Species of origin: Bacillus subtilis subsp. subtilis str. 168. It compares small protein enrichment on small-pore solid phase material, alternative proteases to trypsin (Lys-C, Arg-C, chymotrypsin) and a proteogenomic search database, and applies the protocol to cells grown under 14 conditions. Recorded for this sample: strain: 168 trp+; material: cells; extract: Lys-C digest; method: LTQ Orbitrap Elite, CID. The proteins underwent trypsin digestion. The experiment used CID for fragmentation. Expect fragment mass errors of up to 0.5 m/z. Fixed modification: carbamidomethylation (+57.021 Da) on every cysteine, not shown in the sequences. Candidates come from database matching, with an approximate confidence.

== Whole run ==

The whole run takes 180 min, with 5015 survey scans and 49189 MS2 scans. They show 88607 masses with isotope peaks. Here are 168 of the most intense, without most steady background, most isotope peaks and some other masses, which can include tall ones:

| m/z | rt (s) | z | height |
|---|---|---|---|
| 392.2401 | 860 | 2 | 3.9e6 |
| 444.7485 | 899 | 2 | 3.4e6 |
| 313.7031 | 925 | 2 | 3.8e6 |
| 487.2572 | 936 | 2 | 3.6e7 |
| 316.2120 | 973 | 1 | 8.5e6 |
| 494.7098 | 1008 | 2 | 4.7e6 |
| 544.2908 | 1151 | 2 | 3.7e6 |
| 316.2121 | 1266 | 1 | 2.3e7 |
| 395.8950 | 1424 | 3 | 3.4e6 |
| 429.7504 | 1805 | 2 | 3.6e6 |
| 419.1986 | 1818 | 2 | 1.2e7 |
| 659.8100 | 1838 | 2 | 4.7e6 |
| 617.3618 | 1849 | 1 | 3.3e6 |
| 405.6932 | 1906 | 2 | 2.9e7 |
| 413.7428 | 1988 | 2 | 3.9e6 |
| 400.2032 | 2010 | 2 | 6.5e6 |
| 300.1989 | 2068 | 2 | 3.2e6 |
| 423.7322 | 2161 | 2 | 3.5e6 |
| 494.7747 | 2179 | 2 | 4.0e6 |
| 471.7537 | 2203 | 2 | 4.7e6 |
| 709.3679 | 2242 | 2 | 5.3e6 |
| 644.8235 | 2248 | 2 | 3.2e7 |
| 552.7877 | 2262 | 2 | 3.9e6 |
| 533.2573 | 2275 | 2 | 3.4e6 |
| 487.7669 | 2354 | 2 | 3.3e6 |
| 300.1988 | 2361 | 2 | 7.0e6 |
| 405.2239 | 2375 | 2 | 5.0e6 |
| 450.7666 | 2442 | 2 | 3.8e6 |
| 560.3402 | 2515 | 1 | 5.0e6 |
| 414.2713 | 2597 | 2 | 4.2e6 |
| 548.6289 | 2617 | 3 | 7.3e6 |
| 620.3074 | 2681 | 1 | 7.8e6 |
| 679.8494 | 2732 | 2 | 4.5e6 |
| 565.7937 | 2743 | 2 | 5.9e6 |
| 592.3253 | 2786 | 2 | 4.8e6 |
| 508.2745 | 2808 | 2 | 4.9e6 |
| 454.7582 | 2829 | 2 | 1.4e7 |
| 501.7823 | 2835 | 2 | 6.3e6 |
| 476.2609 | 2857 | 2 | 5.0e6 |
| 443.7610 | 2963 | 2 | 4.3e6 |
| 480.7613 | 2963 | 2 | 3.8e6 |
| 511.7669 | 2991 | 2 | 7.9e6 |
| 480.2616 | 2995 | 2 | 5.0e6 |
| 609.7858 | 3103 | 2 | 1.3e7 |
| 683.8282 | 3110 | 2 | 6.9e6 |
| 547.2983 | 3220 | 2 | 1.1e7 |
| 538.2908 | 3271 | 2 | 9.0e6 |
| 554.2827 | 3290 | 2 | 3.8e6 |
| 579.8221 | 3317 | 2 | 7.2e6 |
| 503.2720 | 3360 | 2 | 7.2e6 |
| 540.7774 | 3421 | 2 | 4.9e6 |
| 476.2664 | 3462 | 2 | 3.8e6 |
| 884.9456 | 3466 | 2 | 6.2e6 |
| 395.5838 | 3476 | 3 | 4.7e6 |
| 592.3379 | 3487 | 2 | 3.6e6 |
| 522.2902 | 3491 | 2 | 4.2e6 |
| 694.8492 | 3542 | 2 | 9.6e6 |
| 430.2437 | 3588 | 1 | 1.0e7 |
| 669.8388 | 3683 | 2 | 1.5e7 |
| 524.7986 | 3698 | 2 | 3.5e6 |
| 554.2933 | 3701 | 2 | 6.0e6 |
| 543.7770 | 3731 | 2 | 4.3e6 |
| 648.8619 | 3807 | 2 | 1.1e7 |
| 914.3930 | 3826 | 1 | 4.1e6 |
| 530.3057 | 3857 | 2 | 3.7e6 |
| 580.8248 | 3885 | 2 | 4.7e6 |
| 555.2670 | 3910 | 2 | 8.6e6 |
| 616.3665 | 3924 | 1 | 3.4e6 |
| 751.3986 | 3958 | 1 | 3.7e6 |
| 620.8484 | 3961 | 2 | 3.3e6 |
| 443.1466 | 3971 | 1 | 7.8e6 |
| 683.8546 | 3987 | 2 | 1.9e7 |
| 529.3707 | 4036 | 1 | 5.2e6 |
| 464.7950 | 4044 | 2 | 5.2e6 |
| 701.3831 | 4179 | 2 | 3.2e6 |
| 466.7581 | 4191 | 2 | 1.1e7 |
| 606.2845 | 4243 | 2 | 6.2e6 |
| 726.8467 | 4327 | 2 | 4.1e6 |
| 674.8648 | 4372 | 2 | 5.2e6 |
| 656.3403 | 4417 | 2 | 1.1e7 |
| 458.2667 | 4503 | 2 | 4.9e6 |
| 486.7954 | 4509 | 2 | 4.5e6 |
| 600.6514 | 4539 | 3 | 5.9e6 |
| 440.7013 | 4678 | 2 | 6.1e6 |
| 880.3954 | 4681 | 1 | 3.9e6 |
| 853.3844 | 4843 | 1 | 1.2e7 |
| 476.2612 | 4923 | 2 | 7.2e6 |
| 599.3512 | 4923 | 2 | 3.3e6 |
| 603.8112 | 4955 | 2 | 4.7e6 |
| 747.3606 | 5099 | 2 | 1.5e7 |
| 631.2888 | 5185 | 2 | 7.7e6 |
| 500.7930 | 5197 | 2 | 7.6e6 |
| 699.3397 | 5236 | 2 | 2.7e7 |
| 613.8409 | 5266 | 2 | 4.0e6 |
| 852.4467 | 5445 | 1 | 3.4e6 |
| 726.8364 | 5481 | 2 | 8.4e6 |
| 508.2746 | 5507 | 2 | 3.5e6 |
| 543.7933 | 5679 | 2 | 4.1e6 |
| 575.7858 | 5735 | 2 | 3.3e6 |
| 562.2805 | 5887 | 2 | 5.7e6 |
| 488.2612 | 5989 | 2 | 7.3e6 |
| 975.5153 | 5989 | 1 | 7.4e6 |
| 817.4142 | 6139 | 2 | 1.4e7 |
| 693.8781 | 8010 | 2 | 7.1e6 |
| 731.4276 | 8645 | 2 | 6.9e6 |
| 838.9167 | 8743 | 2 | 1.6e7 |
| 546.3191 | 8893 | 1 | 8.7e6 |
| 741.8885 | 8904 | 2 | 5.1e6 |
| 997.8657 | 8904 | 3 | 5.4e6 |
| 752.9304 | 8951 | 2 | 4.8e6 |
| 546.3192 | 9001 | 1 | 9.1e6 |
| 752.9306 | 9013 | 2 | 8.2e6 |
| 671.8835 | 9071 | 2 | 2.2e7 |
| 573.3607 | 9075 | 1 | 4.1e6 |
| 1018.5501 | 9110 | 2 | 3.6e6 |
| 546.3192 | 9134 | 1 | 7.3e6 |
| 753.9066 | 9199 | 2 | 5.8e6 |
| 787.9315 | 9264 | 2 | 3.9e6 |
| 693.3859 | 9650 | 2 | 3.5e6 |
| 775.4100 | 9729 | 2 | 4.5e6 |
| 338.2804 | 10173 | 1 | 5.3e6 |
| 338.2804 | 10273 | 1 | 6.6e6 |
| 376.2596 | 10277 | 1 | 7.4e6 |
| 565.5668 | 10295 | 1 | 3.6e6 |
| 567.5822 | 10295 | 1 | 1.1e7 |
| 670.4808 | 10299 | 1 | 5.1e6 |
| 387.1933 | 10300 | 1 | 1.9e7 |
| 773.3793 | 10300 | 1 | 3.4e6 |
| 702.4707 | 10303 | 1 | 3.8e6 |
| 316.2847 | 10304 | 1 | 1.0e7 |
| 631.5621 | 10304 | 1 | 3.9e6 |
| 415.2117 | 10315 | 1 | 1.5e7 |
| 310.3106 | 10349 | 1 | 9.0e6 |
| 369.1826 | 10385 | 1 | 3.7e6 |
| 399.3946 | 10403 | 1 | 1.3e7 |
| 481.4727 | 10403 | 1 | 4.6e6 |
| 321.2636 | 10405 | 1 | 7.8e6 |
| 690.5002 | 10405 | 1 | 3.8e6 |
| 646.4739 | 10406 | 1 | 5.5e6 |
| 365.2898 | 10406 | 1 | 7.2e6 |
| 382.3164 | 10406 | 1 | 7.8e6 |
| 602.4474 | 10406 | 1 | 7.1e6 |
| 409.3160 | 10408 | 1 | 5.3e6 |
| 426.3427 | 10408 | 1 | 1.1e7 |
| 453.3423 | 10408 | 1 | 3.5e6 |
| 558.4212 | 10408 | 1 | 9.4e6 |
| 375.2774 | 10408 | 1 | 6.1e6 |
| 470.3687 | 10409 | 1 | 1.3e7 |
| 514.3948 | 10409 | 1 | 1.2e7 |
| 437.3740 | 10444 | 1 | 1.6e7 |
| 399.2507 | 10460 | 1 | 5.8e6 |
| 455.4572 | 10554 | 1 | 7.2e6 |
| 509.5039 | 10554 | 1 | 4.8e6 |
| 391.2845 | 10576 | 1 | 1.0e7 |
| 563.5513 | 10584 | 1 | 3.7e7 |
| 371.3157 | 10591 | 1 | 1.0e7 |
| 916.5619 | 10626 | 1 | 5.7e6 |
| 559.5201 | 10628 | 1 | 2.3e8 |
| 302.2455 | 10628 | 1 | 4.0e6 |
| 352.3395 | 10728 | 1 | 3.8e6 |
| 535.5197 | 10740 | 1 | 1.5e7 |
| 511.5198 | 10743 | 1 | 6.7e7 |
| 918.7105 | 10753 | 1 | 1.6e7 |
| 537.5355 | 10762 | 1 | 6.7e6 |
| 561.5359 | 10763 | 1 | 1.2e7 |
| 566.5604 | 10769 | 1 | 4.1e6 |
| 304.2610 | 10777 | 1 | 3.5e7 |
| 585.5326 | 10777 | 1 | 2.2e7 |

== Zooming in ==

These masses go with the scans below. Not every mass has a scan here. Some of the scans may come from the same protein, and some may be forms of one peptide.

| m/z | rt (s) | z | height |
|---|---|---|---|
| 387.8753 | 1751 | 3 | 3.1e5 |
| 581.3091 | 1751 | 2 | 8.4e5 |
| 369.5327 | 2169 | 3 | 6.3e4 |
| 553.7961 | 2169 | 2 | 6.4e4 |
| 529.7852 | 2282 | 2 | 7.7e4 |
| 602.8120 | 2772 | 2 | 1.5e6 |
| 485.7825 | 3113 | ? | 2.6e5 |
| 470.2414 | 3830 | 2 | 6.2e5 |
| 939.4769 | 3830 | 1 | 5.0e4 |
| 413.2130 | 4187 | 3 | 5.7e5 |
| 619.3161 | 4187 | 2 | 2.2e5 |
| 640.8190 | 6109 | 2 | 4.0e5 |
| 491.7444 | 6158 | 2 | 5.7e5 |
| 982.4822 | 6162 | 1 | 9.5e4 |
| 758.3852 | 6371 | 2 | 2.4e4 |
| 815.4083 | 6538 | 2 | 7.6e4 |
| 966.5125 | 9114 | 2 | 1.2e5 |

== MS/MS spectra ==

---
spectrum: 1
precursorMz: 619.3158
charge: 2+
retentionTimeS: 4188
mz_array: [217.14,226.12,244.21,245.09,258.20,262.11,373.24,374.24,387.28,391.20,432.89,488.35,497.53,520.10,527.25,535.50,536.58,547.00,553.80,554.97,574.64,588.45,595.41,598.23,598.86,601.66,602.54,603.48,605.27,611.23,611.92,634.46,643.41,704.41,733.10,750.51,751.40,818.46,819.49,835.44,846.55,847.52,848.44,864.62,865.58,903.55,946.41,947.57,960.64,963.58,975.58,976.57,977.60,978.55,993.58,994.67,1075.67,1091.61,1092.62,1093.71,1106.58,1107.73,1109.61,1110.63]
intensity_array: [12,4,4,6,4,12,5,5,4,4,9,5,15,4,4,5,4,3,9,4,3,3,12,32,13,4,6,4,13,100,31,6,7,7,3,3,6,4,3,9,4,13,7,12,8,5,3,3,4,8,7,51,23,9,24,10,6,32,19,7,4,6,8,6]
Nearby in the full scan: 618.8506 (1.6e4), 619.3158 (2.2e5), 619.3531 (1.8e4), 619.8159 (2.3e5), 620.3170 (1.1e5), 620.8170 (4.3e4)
Candidate peptides:
- MLEIRGFEDK	99%
Assigned peaks: a2+ at 217.14, y2-H2O+ at 244.21, y2+ at 262.11, y3-H2O+ at 373.24, y3+ at 391.20, y7++ at 432.89, y8++ at 497.53, y9++ at 553.80, y5+ at 595.41, parent-NH3++ at 611.23, b5+ at 643.41, y6+ at 751.40, y7-H2O+ at 846.55, b7+ at 847.52, b7+ 13C at 848.44, y7+ at 864.62, y7+ 13C at 865.58, y8-H2O+ at 975.58, b8+ at 976.57, b8+ 13C at 977.60, y8+ at 993.58, y8+ 13C at 994.67, b9+ at 1091.61, b9+ 13C at 1092.62, y9+ at 1106.58

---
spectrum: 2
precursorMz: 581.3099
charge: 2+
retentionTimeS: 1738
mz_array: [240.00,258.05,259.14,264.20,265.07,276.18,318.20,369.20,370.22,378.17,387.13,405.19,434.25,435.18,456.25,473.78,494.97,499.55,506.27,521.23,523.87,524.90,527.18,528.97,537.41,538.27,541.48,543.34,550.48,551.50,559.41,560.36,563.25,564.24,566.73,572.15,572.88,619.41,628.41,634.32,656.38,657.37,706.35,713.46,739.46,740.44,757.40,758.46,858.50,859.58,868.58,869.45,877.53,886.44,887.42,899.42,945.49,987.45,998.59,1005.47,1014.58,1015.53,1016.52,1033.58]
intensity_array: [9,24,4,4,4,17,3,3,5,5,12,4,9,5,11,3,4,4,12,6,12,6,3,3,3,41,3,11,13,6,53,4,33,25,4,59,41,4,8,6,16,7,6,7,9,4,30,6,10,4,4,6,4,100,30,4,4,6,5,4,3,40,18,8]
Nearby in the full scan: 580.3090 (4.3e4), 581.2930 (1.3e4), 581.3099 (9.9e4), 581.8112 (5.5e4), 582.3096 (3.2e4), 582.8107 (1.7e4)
Candidate peptides:
- REGLSLTEEK	99%
Assigned peaks: a2+ or y2-H2O+ at 258.05, y2+ at 276.18, y3-H2O+ at 387.13, y3+ at 405.19, b4+ at 456.25, y4+ at 506.27, b5+ at 543.34, parent-H2O++ at 572.15, y5+ at 619.41, a6+ at 628.41, b6+ at 656.38, b6+ 13C at 657.37, y6+ at 706.35, b7-H2O+ at 739.46, b7+ at 757.40, b7+ 13C at 758.46, y8-H2O+ or a8+ at 858.50, b8-NH3+ at 869.45, b8+ at 886.44, b8+ 13C at 887.42, b9-NH3+ at 998.59, y9+ at 1005.47, b9+ at 1015.53, b9+ 13C at 1016.52

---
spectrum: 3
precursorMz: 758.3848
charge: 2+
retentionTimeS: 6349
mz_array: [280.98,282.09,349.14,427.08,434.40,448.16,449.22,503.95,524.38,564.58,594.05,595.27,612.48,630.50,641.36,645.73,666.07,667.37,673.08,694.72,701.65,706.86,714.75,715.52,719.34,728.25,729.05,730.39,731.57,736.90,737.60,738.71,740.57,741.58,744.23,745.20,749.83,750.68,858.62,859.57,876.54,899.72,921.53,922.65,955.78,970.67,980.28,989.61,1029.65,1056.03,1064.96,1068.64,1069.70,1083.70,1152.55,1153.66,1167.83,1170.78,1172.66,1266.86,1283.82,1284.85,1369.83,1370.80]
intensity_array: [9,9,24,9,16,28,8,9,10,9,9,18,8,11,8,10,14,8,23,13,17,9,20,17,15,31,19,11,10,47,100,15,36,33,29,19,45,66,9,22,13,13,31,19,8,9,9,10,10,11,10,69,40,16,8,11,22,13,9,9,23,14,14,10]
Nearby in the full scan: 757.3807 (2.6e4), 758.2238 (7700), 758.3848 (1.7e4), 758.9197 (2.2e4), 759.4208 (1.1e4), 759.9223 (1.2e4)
Candidate peptides:
- (+43.01)-AAYVFYPHTIYK	85%
Assigned peaks: b3+ at 349.14, b4+ at 448.16, b4+ 13C at 449.22, y4+ at 524.38, b5+ at 595.27, y10++ at 666.07, y11++ at 701.65, parent-H2O++ at 749.83, y7+ at 921.53, y7+ 13C at 922.65, y8+ at 1068.64, y8+ 13C at 1069.70, y9+ at 1167.83, b11+ at 1369.83, b11+ 13C at 1370.80

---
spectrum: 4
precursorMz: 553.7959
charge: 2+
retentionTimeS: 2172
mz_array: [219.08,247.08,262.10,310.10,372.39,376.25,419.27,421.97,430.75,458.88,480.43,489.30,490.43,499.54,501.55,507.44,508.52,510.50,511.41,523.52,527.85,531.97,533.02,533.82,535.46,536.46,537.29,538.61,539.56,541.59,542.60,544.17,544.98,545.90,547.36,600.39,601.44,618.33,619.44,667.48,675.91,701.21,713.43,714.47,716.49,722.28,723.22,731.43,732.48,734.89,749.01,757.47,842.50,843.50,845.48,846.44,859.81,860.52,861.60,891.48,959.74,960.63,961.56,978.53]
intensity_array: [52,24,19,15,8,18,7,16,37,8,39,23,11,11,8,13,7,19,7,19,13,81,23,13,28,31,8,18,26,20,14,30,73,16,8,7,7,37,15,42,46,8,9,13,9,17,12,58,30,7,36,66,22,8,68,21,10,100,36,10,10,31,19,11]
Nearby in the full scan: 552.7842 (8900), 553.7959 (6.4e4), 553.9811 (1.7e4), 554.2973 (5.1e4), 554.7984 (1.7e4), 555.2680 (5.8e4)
Candidate peptides:
- FVELAREDK	99%
Assigned peaks: a2+ at 219.08, b2+ at 247.08, y2+ at 262.10, b3+ at 376.25, y7++ at 430.75, y8++ at 480.43, b4+ at 489.30, parent-H2O++ at 544.98, y4+ at 547.36, y5-H2O+ at 600.39, y5-NH3+ at 601.44, y5+ at 618.33, y5+ 13C at 619.44, y6-H2O+ at 713.43, b6+ at 716.49, y6+ at 731.43, y6+ 13C at 732.48, y7-H2O+ at 842.50, b7+ at 845.48, b7+ 13C at 846.44, y7+ at 860.52, y7+ 13C at 861.60, b8+ at 960.63, b8+ 13C at 961.56

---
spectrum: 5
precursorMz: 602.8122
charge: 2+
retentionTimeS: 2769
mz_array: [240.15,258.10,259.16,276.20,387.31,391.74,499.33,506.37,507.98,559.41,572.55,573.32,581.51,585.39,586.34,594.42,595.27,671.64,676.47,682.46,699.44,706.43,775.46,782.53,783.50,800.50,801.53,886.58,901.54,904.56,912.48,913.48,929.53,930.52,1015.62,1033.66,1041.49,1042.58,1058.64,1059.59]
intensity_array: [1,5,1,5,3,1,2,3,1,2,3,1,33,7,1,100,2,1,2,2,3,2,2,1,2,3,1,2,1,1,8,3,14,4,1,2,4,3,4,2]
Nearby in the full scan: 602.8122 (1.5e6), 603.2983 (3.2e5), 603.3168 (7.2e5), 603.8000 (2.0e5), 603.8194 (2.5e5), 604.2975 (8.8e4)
Relative to scan 2, this peptide measures about 43.00 Da heavier. Shared peaks include that scan's y2+, y4+ and y6+. Shifted by that mass: scan 2's b6+ to 699.44, b7+ to 800.50, b8+ to 929.53, b9+ to 1058.64.
Candidate peptides:
- (+43.01)-REGLSLTEEK	80%
Assigned peaks: y2+ at 276.20, y3-H2O+ at 387.31, y4+ at 506.37, b6+ at 699.44, y6+ at 706.43, b7-H2O+ at 782.53, b7+ at 800.50, b8-NH3+ at 912.48, b8-NH3+ 13C at 913.48, b8+ at 929.53, b8+ 13C at 930.52, b9-NH3+ at 1041.49, b9-NH3+ 13C at 1042.58, b9+ at 1058.64, b9+ 13C at 1059.59

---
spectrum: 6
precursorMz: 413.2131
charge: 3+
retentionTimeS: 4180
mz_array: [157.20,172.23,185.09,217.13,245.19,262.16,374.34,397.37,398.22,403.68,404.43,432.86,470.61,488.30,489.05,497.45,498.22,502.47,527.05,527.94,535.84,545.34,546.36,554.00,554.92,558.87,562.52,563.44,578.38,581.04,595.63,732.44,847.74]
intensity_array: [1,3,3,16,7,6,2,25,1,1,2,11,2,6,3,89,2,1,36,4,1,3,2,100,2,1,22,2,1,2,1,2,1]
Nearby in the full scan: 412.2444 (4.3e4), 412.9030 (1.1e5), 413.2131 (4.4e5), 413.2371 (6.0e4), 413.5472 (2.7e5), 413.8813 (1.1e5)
The same neutral mass as scan 1, at another charge and at about the same time. The peaks in common include scan 1's y2+, y7++, y8++ and y9++.
Candidate peptides:
- MLEIRGFEDK	99%
Assigned peaks: a2+ at 217.13, y2+ at 262.16, y7++ at 432.86, y8-H2O++ at 488.30, y8++ at 497.45, y9++ at 554.00

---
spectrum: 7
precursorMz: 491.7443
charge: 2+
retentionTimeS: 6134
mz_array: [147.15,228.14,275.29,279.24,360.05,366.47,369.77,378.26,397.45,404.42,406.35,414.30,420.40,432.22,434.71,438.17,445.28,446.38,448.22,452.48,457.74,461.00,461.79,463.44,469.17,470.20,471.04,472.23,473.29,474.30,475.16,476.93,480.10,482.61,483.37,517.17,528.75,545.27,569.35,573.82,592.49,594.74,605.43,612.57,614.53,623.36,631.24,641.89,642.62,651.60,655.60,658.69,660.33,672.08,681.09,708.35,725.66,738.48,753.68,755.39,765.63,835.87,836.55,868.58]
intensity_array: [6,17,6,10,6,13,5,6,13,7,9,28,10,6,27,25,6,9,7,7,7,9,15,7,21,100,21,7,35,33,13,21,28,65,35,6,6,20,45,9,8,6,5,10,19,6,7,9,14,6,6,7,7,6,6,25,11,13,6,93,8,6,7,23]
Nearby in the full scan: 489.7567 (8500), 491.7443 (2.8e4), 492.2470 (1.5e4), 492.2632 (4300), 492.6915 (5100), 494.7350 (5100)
Candidate peptides:
- (+43.01)-ALWMYQK	85%
Assigned peaks: y1+ at 147.15, b2+ at 228.14, y2+ at 275.29, y5++ at 378.26, b3+ at 414.30, y6++ at 434.71, y3+ at 438.17, parent-H2O++ at 482.61, b4+ at 545.27, y4+ at 569.35, b5+ at 708.35, y5+ at 755.39, b6+ at 836.55, y6+ at 868.58

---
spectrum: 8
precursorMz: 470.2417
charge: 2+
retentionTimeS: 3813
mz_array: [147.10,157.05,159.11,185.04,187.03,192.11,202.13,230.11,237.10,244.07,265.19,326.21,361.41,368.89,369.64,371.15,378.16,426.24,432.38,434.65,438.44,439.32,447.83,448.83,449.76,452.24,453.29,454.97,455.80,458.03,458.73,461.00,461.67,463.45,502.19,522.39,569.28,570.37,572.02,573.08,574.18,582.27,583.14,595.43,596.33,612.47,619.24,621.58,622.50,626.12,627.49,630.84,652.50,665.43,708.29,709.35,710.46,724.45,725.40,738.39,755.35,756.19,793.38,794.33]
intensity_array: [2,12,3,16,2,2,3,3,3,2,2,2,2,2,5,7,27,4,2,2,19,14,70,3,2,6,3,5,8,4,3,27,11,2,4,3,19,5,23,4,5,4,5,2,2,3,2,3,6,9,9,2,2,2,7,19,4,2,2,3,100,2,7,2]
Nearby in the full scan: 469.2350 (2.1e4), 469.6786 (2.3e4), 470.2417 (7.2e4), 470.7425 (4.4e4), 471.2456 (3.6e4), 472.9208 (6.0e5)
Against scan 7, this peptide measures about 43.01 Da lighter. Recurring here: that scan's y1+, y4+, y5+ and y5++. Moved by the same mass: that scan's b2+ to 185.04, b3+ to 371.15, b4+ to 502.19, b6+ to 793.38.
Candidate peptides:
- ALWMYQK	99%
Assigned peaks: y1+ at 147.10, a2+ at 157.05, W immonium at 159.11, b2+ at 185.04, b3+ at 371.15, y5++ at 378.16, parent-H2O++ at 461.00, b4+ at 502.19, y4+ at 569.28, y4+ 13C at 570.37, y5-NH3+ at 738.39, y5+ at 755.35, y5+ 13C at 756.19, b6+ at 793.38, b6+ 13C at 794.33

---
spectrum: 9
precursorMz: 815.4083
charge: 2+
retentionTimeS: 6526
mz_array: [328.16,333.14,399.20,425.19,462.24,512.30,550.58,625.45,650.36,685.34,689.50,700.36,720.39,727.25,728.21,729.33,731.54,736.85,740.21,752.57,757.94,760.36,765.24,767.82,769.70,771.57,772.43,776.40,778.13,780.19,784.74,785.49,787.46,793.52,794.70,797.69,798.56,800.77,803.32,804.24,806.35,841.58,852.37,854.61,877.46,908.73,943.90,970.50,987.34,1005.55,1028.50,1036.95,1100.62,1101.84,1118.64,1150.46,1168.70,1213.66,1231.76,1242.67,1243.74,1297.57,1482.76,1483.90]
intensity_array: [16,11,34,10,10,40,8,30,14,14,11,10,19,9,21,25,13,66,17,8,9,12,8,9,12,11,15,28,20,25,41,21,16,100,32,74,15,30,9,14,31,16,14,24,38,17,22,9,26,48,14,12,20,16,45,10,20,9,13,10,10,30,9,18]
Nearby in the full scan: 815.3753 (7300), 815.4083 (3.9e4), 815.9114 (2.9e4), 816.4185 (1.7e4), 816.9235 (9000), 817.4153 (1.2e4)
Candidate peptides:
- (+43.01)-NIGAILQTDQAEADK	90%
Assigned peaks: b3+ at 328.16, y3+ at 333.14, b4+ at 399.20, y4+ at 462.24, b5+ at 512.30, b6+ at 625.45, y14++ at 736.85, y7+ at 776.40, parent-H2O++ at 806.35, b8+ at 854.61, y8+ at 877.46, y9+ at 1005.55, y10-H2O+ at 1100.62, y10+ at 1118.64, b11+ at 1168.70, y11-H2O+ at 1213.66, y11+ at 1231.76, b12+ at 1297.57, b14+ at 1483.90

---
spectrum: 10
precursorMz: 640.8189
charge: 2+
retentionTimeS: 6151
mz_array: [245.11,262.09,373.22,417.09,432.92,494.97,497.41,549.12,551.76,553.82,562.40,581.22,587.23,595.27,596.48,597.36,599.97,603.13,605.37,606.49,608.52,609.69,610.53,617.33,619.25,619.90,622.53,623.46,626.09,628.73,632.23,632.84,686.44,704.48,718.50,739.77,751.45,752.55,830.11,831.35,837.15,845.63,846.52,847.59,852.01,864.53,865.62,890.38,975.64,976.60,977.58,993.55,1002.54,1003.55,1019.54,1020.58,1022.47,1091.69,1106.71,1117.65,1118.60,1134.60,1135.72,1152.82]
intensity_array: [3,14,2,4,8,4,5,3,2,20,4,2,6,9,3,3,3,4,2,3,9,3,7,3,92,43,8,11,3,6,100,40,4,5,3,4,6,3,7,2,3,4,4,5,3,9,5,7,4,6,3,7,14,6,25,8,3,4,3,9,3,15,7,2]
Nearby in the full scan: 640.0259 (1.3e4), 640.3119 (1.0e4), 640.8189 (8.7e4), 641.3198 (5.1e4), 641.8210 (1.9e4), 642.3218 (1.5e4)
Relative to scan 6, the neutral mass is about 43.01 Da heavier. Recurring here: scan 6's y2+, y7++ and y9++.
Candidate peptides:
- (+43.01)-MLEIRGFEDK	90%
Assigned peaks: y2-NH3+ at 245.11, y2+ at 262.09, y3-H2O+ at 373.22, y7++ at 432.92, y9++ at 553.82, y5+ at 595.27, parent-H2O++ at 632.23, b5+ at 686.44, y6+ at 751.45, y6+ 13C at 752.55, y7+ at 864.53, y7+ 13C at 865.62, y8-NH3+ at 976.60, y8-NH3+ 13C at 977.58, y8+ at 993.55, b8-NH3+ at 1002.54, b8-NH3+ 13C at 1003.55, b8+ at 1019.54, b8+ 13C at 1020.58, y9+ at 1106.71, b9-NH3+ at 1117.65, b9-NH3+ 13C at 1118.60, b9+ at 1134.60, b9+ 13C at 1135.72

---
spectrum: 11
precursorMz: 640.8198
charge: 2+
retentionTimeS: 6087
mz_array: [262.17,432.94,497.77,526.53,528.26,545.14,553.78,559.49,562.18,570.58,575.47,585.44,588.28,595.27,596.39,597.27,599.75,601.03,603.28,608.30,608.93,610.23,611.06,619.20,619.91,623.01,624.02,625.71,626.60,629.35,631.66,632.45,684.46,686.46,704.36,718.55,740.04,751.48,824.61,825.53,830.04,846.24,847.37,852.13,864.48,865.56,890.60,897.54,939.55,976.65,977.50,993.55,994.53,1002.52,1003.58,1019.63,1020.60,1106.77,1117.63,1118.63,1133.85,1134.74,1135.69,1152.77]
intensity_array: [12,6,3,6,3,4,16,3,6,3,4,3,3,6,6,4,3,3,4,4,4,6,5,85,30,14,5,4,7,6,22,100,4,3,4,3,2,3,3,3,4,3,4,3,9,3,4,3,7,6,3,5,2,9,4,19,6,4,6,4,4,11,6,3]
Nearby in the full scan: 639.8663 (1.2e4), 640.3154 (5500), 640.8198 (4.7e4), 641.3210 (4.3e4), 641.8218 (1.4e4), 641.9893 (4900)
The same precursor as scan 10. Shared peaks include scan 10's b8+, b9+, y2+, y5+, y6+, y7+, y8+ and y9++.
Candidate peptides:
- (+43.01)-MLEIRGFEDK	90%
Assigned peaks: y2+ at 262.17, y9++ at 553.78, y5+ at 595.27, parent-H2O++ at 631.66, b5+ at 686.46, y6+ at 751.48, y7+ at 864.48, y7+ 13C at 865.56, b7+ at 890.60, y8+ at 993.55, y8+ 13C at 994.53, b8-NH3+ at 1002.52, b8-NH3+ 13C at 1003.58, b8+ at 1019.63, b8+ 13C at 1020.60, b9+ at 1134.74, b9+ 13C at 1135.69

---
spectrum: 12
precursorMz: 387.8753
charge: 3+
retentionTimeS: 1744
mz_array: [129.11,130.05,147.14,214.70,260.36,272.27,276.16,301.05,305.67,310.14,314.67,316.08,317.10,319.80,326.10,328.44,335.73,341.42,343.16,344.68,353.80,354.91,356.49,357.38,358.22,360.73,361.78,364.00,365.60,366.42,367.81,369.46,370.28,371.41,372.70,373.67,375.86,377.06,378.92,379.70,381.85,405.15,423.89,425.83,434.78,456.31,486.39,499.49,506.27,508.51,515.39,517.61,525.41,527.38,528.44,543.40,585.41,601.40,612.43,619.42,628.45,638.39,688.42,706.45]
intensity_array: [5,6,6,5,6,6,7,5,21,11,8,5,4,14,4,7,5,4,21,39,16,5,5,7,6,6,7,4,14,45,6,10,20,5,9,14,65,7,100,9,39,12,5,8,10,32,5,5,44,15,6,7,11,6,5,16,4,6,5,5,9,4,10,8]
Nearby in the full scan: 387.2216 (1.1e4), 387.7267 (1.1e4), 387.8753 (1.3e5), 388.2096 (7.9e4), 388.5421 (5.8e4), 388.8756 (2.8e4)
The same neutral mass as scan 2, at another charge and at about the same time. Recurring here: scan 2's b4+, b5+, y2+, y3+, y4+, y5+ and y6+.
Candidate peptides:
- REGLSLTEEK	99%
Assigned peaks: y1+ at 147.14, b5++ at 272.27, y2+ at 276.16, y5++ at 310.14, b6-H2O++ at 319.80, b3+ at 343.16, y6-H2O++ at 344.68, y6++ at 353.80, b7-H2O++ at 370.28, parent-H2O+++ at 381.85, y3+ at 405.15, b8-H2O++ at 434.78, b4+ at 456.31, y4+ at 506.27, b9++ at 508.51, b5+ at 543.40, y5+ at 619.42, b6-H2O+ at 638.39, y6+ at 706.45

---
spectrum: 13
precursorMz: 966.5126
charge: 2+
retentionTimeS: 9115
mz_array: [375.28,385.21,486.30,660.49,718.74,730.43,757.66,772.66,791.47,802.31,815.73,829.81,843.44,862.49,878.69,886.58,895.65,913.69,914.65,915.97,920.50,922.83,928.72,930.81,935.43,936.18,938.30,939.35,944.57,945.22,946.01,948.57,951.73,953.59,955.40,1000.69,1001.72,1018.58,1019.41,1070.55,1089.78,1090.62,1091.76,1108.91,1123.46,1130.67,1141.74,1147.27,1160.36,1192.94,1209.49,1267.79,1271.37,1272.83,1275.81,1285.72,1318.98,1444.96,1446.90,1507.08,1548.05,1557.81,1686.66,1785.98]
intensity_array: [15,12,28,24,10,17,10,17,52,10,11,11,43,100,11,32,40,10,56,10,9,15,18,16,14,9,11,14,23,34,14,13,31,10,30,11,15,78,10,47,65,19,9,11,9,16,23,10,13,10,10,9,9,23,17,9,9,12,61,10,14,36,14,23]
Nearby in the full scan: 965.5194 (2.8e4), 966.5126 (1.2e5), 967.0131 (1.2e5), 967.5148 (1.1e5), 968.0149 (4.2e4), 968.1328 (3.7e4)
Candidate peptides:
- (+43.01)-VIETPFIAGVAMDGIEVK	90%
Assigned peaks: y3+ at 375.28, b3+ at 385.21, b4+ at 486.30, y6+ at 660.49, b6+ at 730.43, y7+ at 791.47, b7+ at 843.44, y8+ at 862.49, a8+ or y17-H2O++ at 886.58, y17++ at 895.65, b8+ at 914.65, y9-NH3+ at 944.57, b9-H2O+ at 953.59, y10+ at 1018.58, y10+ 13C at 1019.41, b10+ at 1070.55, y11+ at 1089.78, y11+ 13C at 1090.62, b11+ at 1141.74, b12+ at 1272.83, b14+ at 1444.96, y14+ at 1446.90, y15+ at 1548.05, b15+ at 1557.81, b17+ at 1785.98

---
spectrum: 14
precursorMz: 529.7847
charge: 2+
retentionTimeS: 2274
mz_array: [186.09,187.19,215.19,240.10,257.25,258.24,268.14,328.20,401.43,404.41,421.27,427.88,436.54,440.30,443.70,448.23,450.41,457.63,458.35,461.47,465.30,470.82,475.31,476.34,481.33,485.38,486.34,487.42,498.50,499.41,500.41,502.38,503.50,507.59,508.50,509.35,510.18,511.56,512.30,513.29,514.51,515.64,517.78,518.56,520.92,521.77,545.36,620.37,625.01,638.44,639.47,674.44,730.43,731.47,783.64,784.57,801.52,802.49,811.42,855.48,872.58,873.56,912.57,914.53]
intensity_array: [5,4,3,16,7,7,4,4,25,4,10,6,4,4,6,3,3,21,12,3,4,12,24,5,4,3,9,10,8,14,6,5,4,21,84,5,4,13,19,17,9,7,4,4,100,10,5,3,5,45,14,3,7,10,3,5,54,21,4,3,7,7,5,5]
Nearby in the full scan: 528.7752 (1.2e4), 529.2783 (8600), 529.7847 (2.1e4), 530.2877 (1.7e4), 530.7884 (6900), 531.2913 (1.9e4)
Candidate peptides:
- (+43.01)-TIYYARTK	90%
Assigned peaks: b2-H2O+ at 240.10, b2+ at 258.24, y6++ at 401.43, y3+ at 404.41, b3+ at 421.27, y4+ at 475.31, y4+ 13C at 476.34, parent-H2O++ at 520.92, y5-H2O+ at 620.37, y5+ at 638.44, y5+ 13C at 639.47, y6+ at 801.52, y6+ 13C at 802.49, b6+ at 811.42, b7+ at 912.57, y7+ at 914.53

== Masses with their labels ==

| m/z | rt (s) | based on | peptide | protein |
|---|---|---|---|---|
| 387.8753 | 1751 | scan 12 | REGLSLTEEK | acoA |
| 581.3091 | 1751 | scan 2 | REGLSLTEEK | acoA |
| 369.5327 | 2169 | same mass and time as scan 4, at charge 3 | FVELAREDK | nrdE |
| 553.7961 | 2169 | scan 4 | FVELAREDK | nrdE |
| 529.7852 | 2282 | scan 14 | (+43.01)-TIYYARTK | nrdE (or a close relative) |
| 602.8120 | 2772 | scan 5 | (+43.01)-REGLSLTEEK (uncertain) | acoA, if the peptide is right |
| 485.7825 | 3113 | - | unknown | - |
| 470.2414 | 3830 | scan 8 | ALWMYQK | acoA |
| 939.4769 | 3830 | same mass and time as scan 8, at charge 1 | ALWMYQK | acoA |
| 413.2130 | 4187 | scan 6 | MLEIRGFEDK | acoA |
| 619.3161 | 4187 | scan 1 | MLEIRGFEDK | acoA |
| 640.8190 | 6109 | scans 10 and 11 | (+43.01)-MLEIRGFEDK | acoA |
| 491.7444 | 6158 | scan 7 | (+43.01)-ALWMYQK | acoA |
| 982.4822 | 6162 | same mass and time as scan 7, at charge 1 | (+43.01)-ALWMYQK | acoA |
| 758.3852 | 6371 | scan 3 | (+43.01)-AAYVFYPHTIYK | nrdE |
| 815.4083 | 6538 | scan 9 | (+43.01)-NIGAILQTDQAEADK | floA |
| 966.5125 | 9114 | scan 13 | (+43.01)-VIETPFIAGVAMDGIEVK | floA |

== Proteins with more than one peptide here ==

- Scans 1, 2, 6, 7, 8, 10, 11 and 12: 3 peptides of Acetoin:2,6-dichlorophenolindophenol oxidoreductase subunit alpha (acoA, O31404). These scans cover residues 6-32 of its 333 residues. Scan 5 may belong here too.
- Scans 3, 4 and 14: 3 peptides of Ribonucleoside-diphosphate reductase subunit alpha (nrdE, P50620). These scans cover residues 288-308 and 681-688 of its 700 residues. 1 of the peptides could also come from a close relative.
- Scans 9 and 13: 2 peptides of Flotillin-like protein FloA (floA, P54466). These scans cover residues 132-149 and 230-244 of its 331 residues.